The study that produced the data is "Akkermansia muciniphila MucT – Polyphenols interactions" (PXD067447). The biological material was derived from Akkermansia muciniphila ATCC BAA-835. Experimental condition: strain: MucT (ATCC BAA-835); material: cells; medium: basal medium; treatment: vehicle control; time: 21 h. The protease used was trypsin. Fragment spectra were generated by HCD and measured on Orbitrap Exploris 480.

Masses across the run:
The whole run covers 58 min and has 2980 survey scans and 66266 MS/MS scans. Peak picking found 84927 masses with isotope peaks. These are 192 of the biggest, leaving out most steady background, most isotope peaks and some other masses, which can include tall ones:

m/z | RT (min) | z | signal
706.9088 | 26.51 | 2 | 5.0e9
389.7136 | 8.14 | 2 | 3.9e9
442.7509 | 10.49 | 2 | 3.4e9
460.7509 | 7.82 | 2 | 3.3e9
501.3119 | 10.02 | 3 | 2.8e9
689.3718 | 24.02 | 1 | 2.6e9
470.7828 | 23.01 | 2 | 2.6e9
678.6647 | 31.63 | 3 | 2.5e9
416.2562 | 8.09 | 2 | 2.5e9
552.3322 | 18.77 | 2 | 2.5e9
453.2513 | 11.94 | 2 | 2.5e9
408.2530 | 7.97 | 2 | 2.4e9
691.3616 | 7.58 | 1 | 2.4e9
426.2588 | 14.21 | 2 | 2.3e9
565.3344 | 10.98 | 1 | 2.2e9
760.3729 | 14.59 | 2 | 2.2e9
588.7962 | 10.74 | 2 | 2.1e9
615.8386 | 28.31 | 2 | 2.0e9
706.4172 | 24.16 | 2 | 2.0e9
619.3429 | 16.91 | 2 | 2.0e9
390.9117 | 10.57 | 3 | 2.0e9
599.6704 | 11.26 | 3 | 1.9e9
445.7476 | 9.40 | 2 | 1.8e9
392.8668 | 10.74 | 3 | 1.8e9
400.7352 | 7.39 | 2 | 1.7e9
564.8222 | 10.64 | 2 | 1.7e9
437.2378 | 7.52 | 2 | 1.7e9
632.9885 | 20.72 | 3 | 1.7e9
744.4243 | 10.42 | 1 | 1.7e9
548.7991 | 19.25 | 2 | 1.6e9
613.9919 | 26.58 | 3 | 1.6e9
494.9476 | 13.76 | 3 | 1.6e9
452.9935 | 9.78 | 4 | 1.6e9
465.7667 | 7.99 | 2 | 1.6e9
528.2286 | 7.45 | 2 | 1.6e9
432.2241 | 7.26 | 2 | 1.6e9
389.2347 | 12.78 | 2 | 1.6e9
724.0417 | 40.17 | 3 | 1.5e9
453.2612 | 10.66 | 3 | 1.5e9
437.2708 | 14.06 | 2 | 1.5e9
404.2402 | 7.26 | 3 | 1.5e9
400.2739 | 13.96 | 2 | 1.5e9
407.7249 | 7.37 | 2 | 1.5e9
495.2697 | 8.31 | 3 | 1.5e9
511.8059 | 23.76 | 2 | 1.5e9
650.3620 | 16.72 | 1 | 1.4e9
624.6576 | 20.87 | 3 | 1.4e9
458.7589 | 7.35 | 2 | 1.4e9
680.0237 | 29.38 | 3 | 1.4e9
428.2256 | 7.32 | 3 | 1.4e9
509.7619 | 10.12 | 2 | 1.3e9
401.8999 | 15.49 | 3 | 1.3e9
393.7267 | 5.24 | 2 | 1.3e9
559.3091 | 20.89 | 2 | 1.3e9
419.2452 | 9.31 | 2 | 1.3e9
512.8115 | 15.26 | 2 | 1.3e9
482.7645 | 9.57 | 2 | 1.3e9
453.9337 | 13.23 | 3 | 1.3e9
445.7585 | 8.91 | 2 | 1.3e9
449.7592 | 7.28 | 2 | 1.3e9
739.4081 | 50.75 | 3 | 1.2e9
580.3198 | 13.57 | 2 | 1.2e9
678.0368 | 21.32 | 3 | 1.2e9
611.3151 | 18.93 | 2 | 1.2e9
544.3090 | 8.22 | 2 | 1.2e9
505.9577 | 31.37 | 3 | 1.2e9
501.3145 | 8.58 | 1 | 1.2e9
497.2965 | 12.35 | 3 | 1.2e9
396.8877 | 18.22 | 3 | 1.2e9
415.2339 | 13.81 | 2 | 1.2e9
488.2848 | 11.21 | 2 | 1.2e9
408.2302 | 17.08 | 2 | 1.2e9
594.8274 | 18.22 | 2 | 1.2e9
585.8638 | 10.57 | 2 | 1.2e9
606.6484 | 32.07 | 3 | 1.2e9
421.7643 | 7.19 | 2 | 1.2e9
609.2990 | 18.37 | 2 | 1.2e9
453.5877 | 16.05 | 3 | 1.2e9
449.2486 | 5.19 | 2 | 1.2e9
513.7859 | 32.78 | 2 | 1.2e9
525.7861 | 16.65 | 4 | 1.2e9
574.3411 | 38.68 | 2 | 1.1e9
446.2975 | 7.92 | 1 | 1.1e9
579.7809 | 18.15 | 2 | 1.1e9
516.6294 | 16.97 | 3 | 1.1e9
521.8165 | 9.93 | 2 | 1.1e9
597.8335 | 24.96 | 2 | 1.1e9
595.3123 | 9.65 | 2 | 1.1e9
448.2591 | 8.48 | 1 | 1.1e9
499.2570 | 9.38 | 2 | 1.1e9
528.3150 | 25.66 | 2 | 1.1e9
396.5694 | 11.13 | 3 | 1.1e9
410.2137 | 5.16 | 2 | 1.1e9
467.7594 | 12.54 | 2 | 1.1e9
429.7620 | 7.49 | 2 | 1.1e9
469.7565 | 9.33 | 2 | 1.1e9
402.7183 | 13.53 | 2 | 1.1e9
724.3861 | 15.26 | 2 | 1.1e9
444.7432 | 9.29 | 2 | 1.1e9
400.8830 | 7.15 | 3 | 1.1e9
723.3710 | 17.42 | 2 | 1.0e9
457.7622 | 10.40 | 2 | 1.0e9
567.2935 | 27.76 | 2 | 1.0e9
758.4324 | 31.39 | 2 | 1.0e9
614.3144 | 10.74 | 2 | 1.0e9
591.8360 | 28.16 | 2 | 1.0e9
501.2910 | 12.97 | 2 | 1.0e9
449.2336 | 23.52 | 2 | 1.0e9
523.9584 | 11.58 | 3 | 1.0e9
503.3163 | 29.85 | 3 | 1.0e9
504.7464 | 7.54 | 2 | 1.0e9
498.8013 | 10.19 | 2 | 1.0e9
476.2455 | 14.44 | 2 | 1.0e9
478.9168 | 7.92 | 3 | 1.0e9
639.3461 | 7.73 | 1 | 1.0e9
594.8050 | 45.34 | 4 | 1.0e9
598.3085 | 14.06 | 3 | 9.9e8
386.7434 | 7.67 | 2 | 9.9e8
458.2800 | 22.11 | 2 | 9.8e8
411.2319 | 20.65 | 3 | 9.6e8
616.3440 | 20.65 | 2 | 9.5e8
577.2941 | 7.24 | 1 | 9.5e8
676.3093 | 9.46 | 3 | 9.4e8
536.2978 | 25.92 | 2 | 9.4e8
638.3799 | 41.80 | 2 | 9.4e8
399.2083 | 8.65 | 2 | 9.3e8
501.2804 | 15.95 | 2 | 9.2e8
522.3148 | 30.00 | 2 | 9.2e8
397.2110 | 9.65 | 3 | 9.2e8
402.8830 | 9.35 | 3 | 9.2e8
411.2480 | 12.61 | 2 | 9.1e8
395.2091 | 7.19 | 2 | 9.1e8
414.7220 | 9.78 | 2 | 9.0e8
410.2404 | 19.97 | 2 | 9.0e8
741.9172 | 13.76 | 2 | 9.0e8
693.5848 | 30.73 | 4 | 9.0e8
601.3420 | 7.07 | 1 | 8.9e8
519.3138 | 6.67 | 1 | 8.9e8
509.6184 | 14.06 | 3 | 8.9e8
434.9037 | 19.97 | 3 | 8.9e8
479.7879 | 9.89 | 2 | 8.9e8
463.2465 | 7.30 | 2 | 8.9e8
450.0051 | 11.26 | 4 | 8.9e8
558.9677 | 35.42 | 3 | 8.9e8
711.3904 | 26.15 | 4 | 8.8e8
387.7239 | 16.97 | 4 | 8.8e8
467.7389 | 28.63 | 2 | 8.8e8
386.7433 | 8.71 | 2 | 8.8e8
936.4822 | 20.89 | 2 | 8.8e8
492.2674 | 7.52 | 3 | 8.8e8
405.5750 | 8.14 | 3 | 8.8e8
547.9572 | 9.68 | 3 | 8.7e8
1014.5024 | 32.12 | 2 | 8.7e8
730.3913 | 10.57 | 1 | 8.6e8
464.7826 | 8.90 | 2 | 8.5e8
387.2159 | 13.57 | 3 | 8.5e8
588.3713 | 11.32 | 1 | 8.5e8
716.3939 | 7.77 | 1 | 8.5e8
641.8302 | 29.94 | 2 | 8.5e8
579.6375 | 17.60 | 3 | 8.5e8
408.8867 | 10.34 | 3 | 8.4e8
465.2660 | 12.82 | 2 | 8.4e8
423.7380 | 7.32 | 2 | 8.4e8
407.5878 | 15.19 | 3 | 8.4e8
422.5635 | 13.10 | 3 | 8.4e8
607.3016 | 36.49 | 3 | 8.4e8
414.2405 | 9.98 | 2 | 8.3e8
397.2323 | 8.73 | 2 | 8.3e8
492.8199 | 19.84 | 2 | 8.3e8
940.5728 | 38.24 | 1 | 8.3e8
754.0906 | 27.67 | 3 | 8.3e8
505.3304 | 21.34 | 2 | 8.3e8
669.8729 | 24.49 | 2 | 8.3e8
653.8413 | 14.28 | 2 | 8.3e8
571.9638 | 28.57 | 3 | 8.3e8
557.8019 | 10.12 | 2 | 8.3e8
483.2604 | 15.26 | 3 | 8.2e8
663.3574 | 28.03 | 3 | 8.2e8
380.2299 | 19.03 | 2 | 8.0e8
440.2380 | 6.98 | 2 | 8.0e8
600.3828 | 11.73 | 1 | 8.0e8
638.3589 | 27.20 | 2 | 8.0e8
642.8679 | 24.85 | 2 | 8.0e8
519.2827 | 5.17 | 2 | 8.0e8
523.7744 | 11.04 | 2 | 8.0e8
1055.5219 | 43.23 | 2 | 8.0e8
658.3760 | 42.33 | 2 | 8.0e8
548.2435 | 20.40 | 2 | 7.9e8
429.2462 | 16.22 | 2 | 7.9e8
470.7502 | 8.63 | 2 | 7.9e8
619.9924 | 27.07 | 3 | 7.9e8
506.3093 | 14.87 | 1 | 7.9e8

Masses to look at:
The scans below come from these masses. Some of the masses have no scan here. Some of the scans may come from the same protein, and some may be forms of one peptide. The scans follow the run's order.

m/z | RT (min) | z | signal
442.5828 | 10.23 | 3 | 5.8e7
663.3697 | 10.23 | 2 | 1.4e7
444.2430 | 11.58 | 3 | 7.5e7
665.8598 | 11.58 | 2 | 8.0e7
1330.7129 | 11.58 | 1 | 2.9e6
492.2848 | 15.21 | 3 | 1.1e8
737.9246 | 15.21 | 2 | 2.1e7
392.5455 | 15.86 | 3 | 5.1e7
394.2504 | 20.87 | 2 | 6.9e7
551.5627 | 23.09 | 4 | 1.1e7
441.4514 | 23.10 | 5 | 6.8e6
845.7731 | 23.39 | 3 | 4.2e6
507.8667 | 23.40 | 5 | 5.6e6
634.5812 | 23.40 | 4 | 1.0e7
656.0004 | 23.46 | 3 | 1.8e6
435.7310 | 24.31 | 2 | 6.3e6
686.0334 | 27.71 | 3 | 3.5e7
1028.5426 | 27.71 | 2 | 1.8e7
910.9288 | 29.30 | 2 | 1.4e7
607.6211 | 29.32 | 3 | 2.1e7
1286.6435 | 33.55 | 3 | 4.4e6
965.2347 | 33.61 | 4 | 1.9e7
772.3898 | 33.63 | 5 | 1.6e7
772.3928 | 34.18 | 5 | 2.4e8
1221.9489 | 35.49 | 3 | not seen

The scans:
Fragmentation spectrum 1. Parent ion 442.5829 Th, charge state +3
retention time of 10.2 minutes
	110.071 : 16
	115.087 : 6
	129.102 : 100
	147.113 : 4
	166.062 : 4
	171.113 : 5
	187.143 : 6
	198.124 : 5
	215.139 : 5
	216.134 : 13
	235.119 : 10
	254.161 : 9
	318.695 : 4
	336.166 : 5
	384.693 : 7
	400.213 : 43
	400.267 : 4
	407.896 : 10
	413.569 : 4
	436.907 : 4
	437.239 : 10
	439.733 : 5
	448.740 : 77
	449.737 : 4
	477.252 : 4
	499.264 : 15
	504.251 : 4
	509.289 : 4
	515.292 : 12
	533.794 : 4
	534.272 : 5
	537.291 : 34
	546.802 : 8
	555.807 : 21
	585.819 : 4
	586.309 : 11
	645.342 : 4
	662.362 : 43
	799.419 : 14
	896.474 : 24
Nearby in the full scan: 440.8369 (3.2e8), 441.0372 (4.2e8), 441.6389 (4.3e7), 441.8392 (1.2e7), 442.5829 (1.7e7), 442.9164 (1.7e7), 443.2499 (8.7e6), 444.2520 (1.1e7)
Fragment assignments:
110.071 imm H
129.102 y1-H2O
147.113 y1
187.143 internal-IT-CO
198.124 b2-H2O
215.139 internal-IT
216.134 b2
235.119 internal-PH
254.161 internal-RP
336.166 internal-TPH
400.213 y6++
400.267 y3
413.569 y10+++
436.907 precursor-NH3+++
439.733 y7-H2O++
448.740 y7++
499.264 y8++
515.292 y4
546.802 y9-H2O++
555.807 y9++
662.362 y5
799.419 y6
896.474 y7
Plausible peptides:
1. SKITPHFDRPK	near certain, 98%

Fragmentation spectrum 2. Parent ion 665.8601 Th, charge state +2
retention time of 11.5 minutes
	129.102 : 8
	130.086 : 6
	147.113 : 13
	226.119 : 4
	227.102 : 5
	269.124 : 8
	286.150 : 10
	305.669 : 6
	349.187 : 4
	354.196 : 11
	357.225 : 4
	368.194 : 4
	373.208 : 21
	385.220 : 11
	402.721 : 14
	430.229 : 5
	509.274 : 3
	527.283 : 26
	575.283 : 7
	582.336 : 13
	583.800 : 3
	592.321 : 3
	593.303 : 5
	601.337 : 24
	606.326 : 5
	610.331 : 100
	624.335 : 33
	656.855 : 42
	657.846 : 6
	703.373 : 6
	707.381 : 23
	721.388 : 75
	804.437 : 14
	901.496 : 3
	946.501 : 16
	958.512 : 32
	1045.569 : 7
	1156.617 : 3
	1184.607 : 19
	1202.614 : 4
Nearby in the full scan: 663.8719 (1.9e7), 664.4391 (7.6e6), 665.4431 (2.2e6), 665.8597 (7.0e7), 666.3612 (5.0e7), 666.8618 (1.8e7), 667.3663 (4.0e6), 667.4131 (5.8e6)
Fragment assignments:
129.102 y1-H2O
130.086 y1-NH3
147.113 y1
226.119 internal-PQ
227.102 internal-PE
269.124 b2-NH3
286.150 b2
349.187 internal-PPPG
354.196 b6++
357.225 a3
368.194 b3-NH3
373.208 y3
385.220 b3
402.721 b7++
430.229 y4
509.274 y5-H2O
527.283 y5
575.283 internal-PPPGPE
582.336 a5
583.800 b11-H2O++
592.321 b5-H2O
593.303 b5-NH3
601.337 y11++
606.326 y6-H2O
610.331 b5
624.335 y6
656.855 precursor-H2O++
703.373 y7-H2O
707.381 b6
721.388 y7
804.437 b7
901.496 b8
946.501 y9
958.512 b9
1045.569 y10
1156.617 a11
1184.607 b11
Plausible peptides:
1. ERVPQPPPGPEK	near certain, 99%

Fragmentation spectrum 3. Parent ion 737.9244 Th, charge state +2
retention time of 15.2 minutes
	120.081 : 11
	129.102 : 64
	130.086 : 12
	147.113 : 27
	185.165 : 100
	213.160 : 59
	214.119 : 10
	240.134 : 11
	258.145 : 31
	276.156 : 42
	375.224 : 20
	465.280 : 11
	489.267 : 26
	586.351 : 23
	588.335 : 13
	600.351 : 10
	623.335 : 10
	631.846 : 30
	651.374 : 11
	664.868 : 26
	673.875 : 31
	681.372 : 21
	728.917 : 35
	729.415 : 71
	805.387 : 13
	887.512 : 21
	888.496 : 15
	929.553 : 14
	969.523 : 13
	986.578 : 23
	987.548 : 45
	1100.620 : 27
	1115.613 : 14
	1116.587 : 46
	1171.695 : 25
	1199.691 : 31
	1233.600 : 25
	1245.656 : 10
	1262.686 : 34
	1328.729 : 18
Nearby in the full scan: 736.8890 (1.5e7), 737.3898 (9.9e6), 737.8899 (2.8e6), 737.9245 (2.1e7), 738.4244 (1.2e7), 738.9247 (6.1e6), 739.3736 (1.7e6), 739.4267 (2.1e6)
Fragment assignments:
120.081 imm F
129.102 y1-H2O
130.086 y1-NH3
147.113 y1
185.165 a2
213.160 b2
214.119 internal-VN
258.145 y2-H2O
276.156 y2
375.224 y3
465.280 y8++
489.267 y4
588.335 y5
600.351 b11++
623.335 y11-NH3++
631.846 y11++
664.868 b12++
728.917 precursor-H2O++
729.415 precursor-NH3++
887.512 b8
929.553 y8
986.578 b9
1100.620 b10
1115.613 y10
1171.695 a11
1199.691 b11
1245.656 y11-NH3
1262.686 y11
1328.729 b12
Plausible peptides:
1. IVFADRGKVNVEK	near certain, 99%

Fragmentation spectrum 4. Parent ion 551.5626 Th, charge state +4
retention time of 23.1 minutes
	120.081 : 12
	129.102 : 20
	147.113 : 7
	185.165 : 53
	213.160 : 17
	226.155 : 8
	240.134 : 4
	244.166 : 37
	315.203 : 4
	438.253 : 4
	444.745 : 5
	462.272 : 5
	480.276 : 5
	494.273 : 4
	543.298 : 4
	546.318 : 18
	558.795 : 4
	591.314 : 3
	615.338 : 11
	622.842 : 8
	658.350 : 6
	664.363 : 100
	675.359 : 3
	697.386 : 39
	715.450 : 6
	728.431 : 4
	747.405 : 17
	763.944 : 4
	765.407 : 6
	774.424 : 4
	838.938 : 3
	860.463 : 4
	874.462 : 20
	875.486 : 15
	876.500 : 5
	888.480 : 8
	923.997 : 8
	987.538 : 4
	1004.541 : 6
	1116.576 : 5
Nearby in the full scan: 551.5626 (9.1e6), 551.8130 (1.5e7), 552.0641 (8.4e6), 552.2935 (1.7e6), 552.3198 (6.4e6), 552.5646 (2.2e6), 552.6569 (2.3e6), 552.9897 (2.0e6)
Relative to scan 3, this peptide measures about 728.39 Da heavier. The peaks in common include that scan's b2 and y1. Shifted by that mass: scan 3's y2 to 1004.541 (y9 here).
Fragment assignments:
120.081 imm F
129.102 y1-H2O
147.113 y1
185.165 a2
213.160 b2
226.155 y2-H2O
244.166 y2
315.203 y3
438.253 y8++
462.272 y4
543.298 y10-H2O++
591.314 y5
615.338 y17+++
664.363 y18+++
697.386 y19+++
747.405 y7
1004.541 y9
Plausible peptides:
1. IVFADRGKVNVEKGVEFAPK	near certain, 99%

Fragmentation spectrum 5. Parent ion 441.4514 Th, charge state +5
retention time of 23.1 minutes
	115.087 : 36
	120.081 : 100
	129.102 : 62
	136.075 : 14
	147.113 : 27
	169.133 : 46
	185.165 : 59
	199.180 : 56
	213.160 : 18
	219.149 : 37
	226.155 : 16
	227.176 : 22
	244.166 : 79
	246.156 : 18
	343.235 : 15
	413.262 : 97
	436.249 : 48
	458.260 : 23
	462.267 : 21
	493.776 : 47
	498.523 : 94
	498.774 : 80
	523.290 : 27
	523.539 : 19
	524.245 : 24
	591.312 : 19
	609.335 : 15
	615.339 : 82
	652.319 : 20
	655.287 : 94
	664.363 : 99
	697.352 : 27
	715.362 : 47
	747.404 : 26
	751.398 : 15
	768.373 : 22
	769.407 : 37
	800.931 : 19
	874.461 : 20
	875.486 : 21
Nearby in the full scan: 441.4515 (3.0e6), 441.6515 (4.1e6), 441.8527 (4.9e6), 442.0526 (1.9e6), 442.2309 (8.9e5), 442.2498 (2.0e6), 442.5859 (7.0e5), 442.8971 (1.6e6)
Same neutral mass as scan 4, at another charge and at about the same time. The peaks in common include that scan's b2, y1, y2, y4, y5, y7, y17+++ and y18+++.
Fragment assignments:
120.081 imm F
129.102 y1-H2O
147.113 y1
185.165 a2
213.160 b2
226.155 y2-H2O
244.166 y2
462.267 y4
591.312 y5
609.335 y11++
615.339 y17+++
664.363 y18+++
747.404 y7
Plausible peptides:
1. IVFADRGKVNVEKGVEFAPK	very likely, 90%

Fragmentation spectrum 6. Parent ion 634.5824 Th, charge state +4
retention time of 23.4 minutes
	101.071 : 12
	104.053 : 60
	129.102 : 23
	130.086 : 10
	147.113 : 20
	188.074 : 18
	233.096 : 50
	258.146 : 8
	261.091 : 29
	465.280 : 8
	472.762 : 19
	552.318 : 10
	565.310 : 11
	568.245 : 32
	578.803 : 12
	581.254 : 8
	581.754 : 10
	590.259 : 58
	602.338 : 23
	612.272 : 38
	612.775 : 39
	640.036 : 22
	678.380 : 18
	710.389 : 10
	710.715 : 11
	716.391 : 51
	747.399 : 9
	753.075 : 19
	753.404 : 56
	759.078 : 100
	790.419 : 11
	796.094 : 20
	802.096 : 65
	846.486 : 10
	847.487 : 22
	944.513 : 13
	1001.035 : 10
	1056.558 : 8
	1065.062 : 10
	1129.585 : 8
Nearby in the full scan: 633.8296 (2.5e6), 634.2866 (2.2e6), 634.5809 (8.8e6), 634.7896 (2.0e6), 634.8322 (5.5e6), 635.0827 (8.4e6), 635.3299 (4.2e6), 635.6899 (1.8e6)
Fragment assignments:
101.071 imm Q
104.053 imm M
129.102 y1-H2O
130.086 y1-NH3
147.113 y1
233.096 a2
258.146 y2-H2O
261.091 b2
465.280 y8++
602.338 y16+++
640.036 y17+++
678.380 y18+++
716.391 y19+++
759.078 y20+++
802.096 y21+++
Plausible peptides:
1. MEQNDISSRIVFADRGKVNVEK	very likely, 90%

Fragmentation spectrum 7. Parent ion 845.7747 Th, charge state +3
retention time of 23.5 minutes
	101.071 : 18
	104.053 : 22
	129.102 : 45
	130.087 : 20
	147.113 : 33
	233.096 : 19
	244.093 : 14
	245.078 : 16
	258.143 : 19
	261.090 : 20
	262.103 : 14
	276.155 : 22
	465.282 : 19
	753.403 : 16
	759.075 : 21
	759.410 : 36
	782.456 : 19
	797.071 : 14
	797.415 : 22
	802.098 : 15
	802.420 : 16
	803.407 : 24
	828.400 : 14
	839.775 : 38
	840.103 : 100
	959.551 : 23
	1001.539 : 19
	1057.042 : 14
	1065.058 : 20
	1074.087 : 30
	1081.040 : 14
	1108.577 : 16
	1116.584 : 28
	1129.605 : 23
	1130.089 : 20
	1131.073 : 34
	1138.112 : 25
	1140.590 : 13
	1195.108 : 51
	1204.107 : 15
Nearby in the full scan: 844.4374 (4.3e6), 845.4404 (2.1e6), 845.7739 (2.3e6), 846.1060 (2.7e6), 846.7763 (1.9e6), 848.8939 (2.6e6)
The same neutral mass as scan 6, at another charge and at about the same time. Recurring here: that scan's b2, y1, y8++ and y20+++.
Fragment assignments:
101.071 imm Q
104.053 imm M
129.102 y1-H2O
130.087 y1-NH3
147.113 y1
233.096 a2
258.143 y2-H2O
261.090 b2
276.155 y2
465.282 y8++
759.075 y20+++
759.410 y20+++ iso1
839.775 precursor-H2O+++
840.103 precursor-NH3+++
959.551 y17++
1065.058 y19-H2O++
1074.087 y19++
1081.040 b19++
1129.605 y20-NH3++
1138.112 y20++
1195.108 b21++
Plausible peptides:
1. MEQNDISSRIVFADRGKVNVEK	very likely, 90%

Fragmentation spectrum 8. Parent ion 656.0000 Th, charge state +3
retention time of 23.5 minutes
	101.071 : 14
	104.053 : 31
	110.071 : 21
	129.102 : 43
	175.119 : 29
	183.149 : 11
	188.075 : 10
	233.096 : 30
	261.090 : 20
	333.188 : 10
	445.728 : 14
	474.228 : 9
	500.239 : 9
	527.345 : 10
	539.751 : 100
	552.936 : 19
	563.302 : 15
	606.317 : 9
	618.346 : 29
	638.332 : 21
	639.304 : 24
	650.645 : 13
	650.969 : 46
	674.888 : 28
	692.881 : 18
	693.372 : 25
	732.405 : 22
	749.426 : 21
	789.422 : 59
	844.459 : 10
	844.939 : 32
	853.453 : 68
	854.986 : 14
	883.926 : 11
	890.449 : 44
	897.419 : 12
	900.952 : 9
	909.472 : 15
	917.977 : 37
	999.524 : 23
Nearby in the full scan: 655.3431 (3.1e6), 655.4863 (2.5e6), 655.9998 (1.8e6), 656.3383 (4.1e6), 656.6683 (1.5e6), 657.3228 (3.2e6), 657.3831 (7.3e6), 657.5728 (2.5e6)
Compared with scan 7, this peptide measures about 569.32 Da lighter. Shared peaks include that scan's b2. Moved by the same mass, divided by the ion's charge: that scan's y17++ to 674.888 (y12++ here), y19++ to 789.422 (y14++ here), y20++ to 853.453 (y15++ here).
Fragment assignments:
101.071 imm Q
104.053 imm M
129.102 y1-H2O
233.096 a2
261.090 b2
618.346 y11++
674.888 y12++
693.372 y6
732.405 y13++
789.422 y14++
844.939 y15-NH3++
853.453 y15++
917.977 y16++
Plausible peptides:
1. MEQNDISSRIVFADRGK	very likely, 90%

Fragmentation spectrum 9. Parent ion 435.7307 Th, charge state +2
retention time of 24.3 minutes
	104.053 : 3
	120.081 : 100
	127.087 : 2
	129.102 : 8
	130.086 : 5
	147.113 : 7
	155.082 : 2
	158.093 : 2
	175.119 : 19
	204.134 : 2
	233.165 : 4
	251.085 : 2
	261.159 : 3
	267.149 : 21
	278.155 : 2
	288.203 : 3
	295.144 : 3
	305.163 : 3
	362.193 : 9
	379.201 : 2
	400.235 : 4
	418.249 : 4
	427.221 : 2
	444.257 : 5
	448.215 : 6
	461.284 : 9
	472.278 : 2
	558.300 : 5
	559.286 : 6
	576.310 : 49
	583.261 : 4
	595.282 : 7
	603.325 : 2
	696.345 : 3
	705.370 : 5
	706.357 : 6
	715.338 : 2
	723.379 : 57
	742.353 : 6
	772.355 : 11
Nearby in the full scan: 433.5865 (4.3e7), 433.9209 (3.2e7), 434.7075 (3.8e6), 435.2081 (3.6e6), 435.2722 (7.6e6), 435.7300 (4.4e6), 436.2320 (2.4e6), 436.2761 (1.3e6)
Fragment assignments:
120.081 imm F
158.093 y1-NH3
175.119 y1
267.149 a2
288.203 y2
295.144 b2
362.193 y6++
444.257 y4-H2O
558.300 y5-H2O
559.286 y5-NH3
576.310 y5
705.370 y6-H2O
706.357 y6-NH3
723.379 y6
Plausible peptides:
1. FFNSSLR	long shot, 25%

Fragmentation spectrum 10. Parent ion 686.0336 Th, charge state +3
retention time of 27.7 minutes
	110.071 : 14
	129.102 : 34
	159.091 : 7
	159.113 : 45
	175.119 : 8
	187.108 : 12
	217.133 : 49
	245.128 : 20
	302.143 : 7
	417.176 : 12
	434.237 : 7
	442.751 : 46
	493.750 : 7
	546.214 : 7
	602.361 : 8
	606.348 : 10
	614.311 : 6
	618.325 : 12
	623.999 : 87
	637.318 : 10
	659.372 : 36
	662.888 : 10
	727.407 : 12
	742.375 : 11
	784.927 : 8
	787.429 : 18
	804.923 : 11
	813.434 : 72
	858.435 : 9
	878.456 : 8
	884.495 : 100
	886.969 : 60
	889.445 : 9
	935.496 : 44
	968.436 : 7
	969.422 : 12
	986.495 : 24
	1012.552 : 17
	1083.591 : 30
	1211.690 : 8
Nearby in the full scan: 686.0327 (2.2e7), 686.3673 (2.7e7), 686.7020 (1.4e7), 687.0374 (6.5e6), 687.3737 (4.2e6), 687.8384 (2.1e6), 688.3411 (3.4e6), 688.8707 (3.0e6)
Fragment assignments:
159.113 a2
175.119 y1
187.108 b2
217.133 internal-PF-CO
245.128 internal-PF
417.176 internal-PFGD
434.237 y9-NH3++
442.751 y9++
602.361 y6
606.348 y12++
623.999 y18+++
662.888 y13++
727.407 y14++
784.927 y15++
804.923 y16-NH3++
813.434 y16++
878.456 y17-NH3++
884.495 y9
886.969 y17++
935.496 y18++
1012.552 y10
1083.591 y11
1211.690 y12
Plausible peptides:
1. SVPFGDELKAQPQGGGVTLR	near certain, 99%

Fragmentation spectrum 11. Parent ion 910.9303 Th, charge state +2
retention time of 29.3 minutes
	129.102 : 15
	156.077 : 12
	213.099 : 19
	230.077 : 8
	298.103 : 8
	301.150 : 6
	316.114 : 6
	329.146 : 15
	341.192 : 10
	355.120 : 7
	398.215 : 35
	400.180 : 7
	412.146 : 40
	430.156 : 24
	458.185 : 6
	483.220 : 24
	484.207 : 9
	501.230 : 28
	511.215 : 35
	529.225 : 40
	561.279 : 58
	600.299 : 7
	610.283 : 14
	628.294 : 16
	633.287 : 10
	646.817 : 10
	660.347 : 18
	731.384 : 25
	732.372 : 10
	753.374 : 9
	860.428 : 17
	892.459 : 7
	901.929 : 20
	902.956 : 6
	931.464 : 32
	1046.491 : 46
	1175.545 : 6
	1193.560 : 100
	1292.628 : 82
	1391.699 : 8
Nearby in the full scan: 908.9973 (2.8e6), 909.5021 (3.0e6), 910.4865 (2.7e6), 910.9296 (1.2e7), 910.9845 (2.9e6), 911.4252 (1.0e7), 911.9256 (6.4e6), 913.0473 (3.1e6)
Fragment assignments:
156.077 y1
213.099 y2
230.077 internal-DGG
298.103 b3-H2O
316.114 b3
329.146 internal-DGGV
341.192 y3
398.215 y4
412.146 b5-H2O
430.156 b5
501.230 a6
511.215 b6-H2O
529.225 b6
561.279 y5
600.299 a7
610.283 b7-H2O
628.294 b7
646.817 y12++
660.347 y6
731.384 y7
753.374 y15++
860.428 y8
901.929 precursor-H2O++
931.464 y9
1046.491 y10
1175.545 y11-H2O
1193.560 y11
1292.628 y12
1391.699 y13
Plausible peptides:
1. EADGGVVFDAEAVYGKGH	near certain, 99%

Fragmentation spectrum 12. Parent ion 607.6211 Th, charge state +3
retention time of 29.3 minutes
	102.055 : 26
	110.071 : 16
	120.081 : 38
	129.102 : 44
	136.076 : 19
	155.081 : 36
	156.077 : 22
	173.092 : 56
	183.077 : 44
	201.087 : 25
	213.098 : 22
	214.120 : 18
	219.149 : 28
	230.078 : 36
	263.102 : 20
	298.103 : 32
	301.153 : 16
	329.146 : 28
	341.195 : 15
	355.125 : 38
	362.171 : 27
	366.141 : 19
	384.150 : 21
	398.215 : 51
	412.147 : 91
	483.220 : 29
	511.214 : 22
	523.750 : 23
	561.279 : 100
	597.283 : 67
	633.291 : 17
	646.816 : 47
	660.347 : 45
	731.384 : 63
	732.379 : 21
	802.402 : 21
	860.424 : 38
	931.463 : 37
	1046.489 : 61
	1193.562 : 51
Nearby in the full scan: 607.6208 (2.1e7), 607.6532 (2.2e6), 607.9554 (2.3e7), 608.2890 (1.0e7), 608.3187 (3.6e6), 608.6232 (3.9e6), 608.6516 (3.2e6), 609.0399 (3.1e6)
Same neutral mass as scan 11, at another charge and at about the same time. Shared peaks include scan 11's y5, y6, y7, y8, y9, y10, y11 and y12++.
Fragment assignments:
102.055 a1
110.071 imm H
120.081 imm F
136.076 imm Y
156.077 y1
173.092 a2
183.077 b2-H2O
201.087 b2
213.098 y2
214.120 internal-GGV
230.078 internal-DGG
263.102 internal-FD
298.103 b3-H2O
329.146 internal-DGGV
341.195 y3
355.125 b4-H2O
362.171 internal-VFD
398.215 y4
412.147 b5-H2O
511.214 b6-H2O
523.750 y10++
561.279 y5
597.283 y11++
646.816 y12++
660.347 y6
731.384 y7
860.424 y8
931.463 y9
1046.489 y10
1193.562 y11
Plausible peptides:
1. EADGGVVFDAEAVYGKGH	near certain, 99%

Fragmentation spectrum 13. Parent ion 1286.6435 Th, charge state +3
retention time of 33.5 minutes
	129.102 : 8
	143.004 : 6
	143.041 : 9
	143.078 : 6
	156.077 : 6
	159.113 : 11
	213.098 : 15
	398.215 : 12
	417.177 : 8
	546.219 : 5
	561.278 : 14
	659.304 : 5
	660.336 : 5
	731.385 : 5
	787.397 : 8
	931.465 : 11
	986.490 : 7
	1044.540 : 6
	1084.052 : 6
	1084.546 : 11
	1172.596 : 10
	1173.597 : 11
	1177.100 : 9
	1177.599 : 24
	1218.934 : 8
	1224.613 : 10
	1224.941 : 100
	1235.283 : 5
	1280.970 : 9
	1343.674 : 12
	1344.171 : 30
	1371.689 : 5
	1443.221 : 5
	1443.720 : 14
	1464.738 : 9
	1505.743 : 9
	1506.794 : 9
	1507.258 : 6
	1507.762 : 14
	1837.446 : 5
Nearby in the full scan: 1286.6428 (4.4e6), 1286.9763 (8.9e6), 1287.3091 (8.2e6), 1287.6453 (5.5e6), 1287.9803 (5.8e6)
Compared with scan 10, the neutral mass is about 1801.83 Da heavier. Moved by the same mass, divided by the ion's charge: scan 10's y9++ to 1343.674 (y27++ here), y12++ to 1507.258 (y30++ here), y18+++ to 1224.613 (y36+++ here).
Fragment assignments:
156.077 y1
159.113 a2
213.098 y2
398.215 y4
417.177 internal-PFGD
546.219 internal-PFGDE
561.278 y5
659.304 internal-PFGDEL
731.385 y7
931.465 y9
1044.540 b10
1084.052 b21++
1084.546 b21++ iso1
1172.596 b11
1173.597 b11 iso1
1177.100 b23++
1177.599 b23++ iso1
1224.613 y36+++
1280.970 precursor-NH3+++
1343.674 y27++
1344.171 y27++ iso1
1443.221 y29++
1443.720 y29++ iso1
1505.743 y15
1507.258 y30++
1507.762 y30++ iso1
Plausible peptides:
1. SVPFGDELKAQPQGGGVTLREADGGVVFDAEAVYGKGH	very likely, 90%

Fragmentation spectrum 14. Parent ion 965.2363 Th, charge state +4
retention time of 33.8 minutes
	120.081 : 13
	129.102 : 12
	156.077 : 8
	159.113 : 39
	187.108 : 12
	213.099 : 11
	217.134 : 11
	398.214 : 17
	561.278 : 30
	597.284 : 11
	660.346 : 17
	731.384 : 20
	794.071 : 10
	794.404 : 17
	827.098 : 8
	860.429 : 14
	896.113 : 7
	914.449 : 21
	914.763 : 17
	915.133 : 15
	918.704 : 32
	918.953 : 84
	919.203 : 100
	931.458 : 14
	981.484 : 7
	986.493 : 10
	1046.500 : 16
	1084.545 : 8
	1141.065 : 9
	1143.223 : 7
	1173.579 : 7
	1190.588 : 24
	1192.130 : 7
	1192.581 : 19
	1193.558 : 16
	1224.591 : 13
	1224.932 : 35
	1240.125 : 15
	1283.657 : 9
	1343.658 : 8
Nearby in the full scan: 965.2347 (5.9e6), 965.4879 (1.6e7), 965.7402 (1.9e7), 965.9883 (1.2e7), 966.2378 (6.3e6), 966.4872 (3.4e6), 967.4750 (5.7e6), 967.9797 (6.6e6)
Same neutral mass as scan 13, in a different charge state and at about the same time. Shared peaks include scan 13's y1, y2, y4, y5, y7, y9 and y27++.
Fragment assignments:
120.081 imm F
156.077 y1
159.113 a2
187.108 b2
213.099 y2
398.214 y4
561.278 y5
597.284 y11++
660.346 y6
731.384 y7
860.429 y8
896.113 y27+++
918.704 y36++++
918.953 y36++++ iso1
919.203 y36++++ iso2
931.458 y9
1046.500 y10
1143.223 y34+++
1193.558 y11
1283.657 b26++
1343.658 y27++
Plausible peptides:
1. SVPFGDELKAQPQGGGVTLREADGGVVFDAEAVYGKGH	very likely, 90%

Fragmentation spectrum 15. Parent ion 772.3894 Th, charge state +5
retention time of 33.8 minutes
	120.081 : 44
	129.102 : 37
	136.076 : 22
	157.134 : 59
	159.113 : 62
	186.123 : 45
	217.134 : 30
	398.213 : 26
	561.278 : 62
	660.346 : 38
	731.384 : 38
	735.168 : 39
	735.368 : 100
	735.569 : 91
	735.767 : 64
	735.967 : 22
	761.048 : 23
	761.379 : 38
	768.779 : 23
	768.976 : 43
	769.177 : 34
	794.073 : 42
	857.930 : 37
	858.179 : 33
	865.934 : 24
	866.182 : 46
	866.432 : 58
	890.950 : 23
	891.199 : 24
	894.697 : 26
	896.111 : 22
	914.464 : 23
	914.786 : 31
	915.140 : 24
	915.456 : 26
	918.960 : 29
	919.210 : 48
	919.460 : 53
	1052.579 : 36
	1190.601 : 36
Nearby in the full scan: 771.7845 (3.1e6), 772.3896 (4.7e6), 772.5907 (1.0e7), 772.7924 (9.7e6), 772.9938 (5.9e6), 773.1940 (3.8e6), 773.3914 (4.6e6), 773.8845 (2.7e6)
Same neutral mass as scan 13, in a different charge state and at about the same time. Recurring here: that scan's y4, y5 and y7.
Fragment assignments:
120.081 imm F
136.076 imm Y
159.113 a2
398.213 y4
561.278 y5
660.346 y6
731.384 y7
735.168 y36^5
735.368 y36^5 iso1
735.569 y36^5 iso2
735.767 y36^5 iso3
768.779 precursor-H2O^5
768.976 precursor-NH3^5
769.177 precursor-NH3^5 iso1
896.111 y27+++
Plausible peptides:
1. SVPFGDELKAQPQGGGVTLREADGGVVFDAEAVYGKGH	toss-up, 60%

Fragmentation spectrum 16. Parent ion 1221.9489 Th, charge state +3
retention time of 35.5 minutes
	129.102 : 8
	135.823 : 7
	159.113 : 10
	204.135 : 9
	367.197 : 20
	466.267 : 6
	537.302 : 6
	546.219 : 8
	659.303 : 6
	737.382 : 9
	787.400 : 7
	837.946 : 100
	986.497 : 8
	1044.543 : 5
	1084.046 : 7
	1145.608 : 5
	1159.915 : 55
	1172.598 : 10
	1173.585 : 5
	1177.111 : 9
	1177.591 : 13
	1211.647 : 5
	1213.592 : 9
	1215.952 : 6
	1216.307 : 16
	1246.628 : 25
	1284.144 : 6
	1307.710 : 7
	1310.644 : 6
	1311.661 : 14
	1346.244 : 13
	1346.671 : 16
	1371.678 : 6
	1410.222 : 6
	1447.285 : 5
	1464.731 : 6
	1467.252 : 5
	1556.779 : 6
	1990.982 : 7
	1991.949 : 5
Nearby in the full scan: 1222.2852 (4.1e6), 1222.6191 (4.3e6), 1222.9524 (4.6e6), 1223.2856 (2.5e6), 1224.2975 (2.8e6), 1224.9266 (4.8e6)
Relative to scan 13, the neutral mass is about 194.08 Da lighter. Shared peaks include that scan's b10, b11 and b23++. Moved by the same mass: that scan's y4 to 204.135 (y2 here), y5 to 367.197 (y3 here), y7 to 537.302 (y5 here), y9 to 737.382 (y7 here), y15 to 1311.661 (y13 here).
Fragment assignments:
129.102 y1-H2O
159.113 a2
204.135 y2
367.197 y3
466.267 y4
537.302 y5
546.219 internal-PFGDE
659.303 internal-PFGDEL
737.382 y7
1044.543 b10
1159.915 y34+++
1172.598 b11
1177.111 b23++
1215.952 precursor-H2O+++
1246.628 y25++
1310.644 y26++
1311.661 y13
1410.222 y28++
Plausible peptides:
1. SVPFGDELKAQPQGGGVTLREADGGVVFDAEAVYGK	very likely, 90%

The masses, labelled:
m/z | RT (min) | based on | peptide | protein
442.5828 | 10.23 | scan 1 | SKITPHFDRPK | RNA methyltransferase, TrmA family (B2UQE8)
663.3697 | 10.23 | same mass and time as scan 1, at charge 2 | SKITPHFDRPK | RNA methyltransferase, TrmA family (B2UQE8)
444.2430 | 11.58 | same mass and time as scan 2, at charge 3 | ERVPQPPPGPEK | Lipoprotein (A0AAP8TAI8)
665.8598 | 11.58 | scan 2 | ERVPQPPPGPEK | Lipoprotein (A0AAP8TAI8)
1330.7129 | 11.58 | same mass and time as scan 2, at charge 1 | ERVPQPPPGPEK | Lipoprotein (A0AAP8TAI8)
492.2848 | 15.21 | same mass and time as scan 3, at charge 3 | IVFADRGKVNVEK | hisI
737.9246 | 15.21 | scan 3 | IVFADRGKVNVEK | hisI
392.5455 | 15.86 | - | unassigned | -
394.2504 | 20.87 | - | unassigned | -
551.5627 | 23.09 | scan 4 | IVFADRGKVNVEKGVEFAPK | hisI
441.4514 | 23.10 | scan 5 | IVFADRGKVNVEKGVEFAPK | hisI
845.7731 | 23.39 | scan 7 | MEQNDISSRIVFADRGKVNVEK | hisI
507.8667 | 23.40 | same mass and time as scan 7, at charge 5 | MEQNDISSRIVFADRGKVNVEK | hisI
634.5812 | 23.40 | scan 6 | MEQNDISSRIVFADRGKVNVEK | hisI
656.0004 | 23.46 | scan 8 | MEQNDISSRIVFADRGK | hisI
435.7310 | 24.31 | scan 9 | FFNSSLR (only a guess) | -
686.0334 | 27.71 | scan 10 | SVPFGDELKAQPQGGGVTLR | hisI
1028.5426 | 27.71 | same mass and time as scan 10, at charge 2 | SVPFGDELKAQPQGGGVTLR | hisI
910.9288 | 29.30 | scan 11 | EADGGVVFDAEAVYGKGH | hisI
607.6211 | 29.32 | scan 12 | EADGGVVFDAEAVYGKGH | hisI
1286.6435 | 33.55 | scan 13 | SVPFGDELKAQPQGGGVTLREADGGVVFDAEAVYGKGH | hisI
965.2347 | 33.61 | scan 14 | SVPFGDELKAQPQGGGVTLREADGGVVFDAEAVYGKGH | hisI
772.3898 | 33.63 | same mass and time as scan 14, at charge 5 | SVPFGDELKAQPQGGGVTLREADGGVVFDAEAVYGKGH | hisI
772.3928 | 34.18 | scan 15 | SVPFGDELKAQPQGGGVTLREADGGVVFDAEAVYGKGH (uncertain) | hisI, if the peptide is right
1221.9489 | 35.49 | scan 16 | SVPFGDELKAQPQGGGVTLREADGGVVFDAEAVYGK | hisI

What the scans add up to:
- Scans 3, 4, 5, 6, 7, 8, 10, 11, 12, 13, 14 and 16: 8 peptides of Phosphoribosyl-AMP cyclohydrolase (hisI, B2UPH1). These scans cover residues 1-29 and 126-163 of its 163 residues. Scan 15 may belong here too.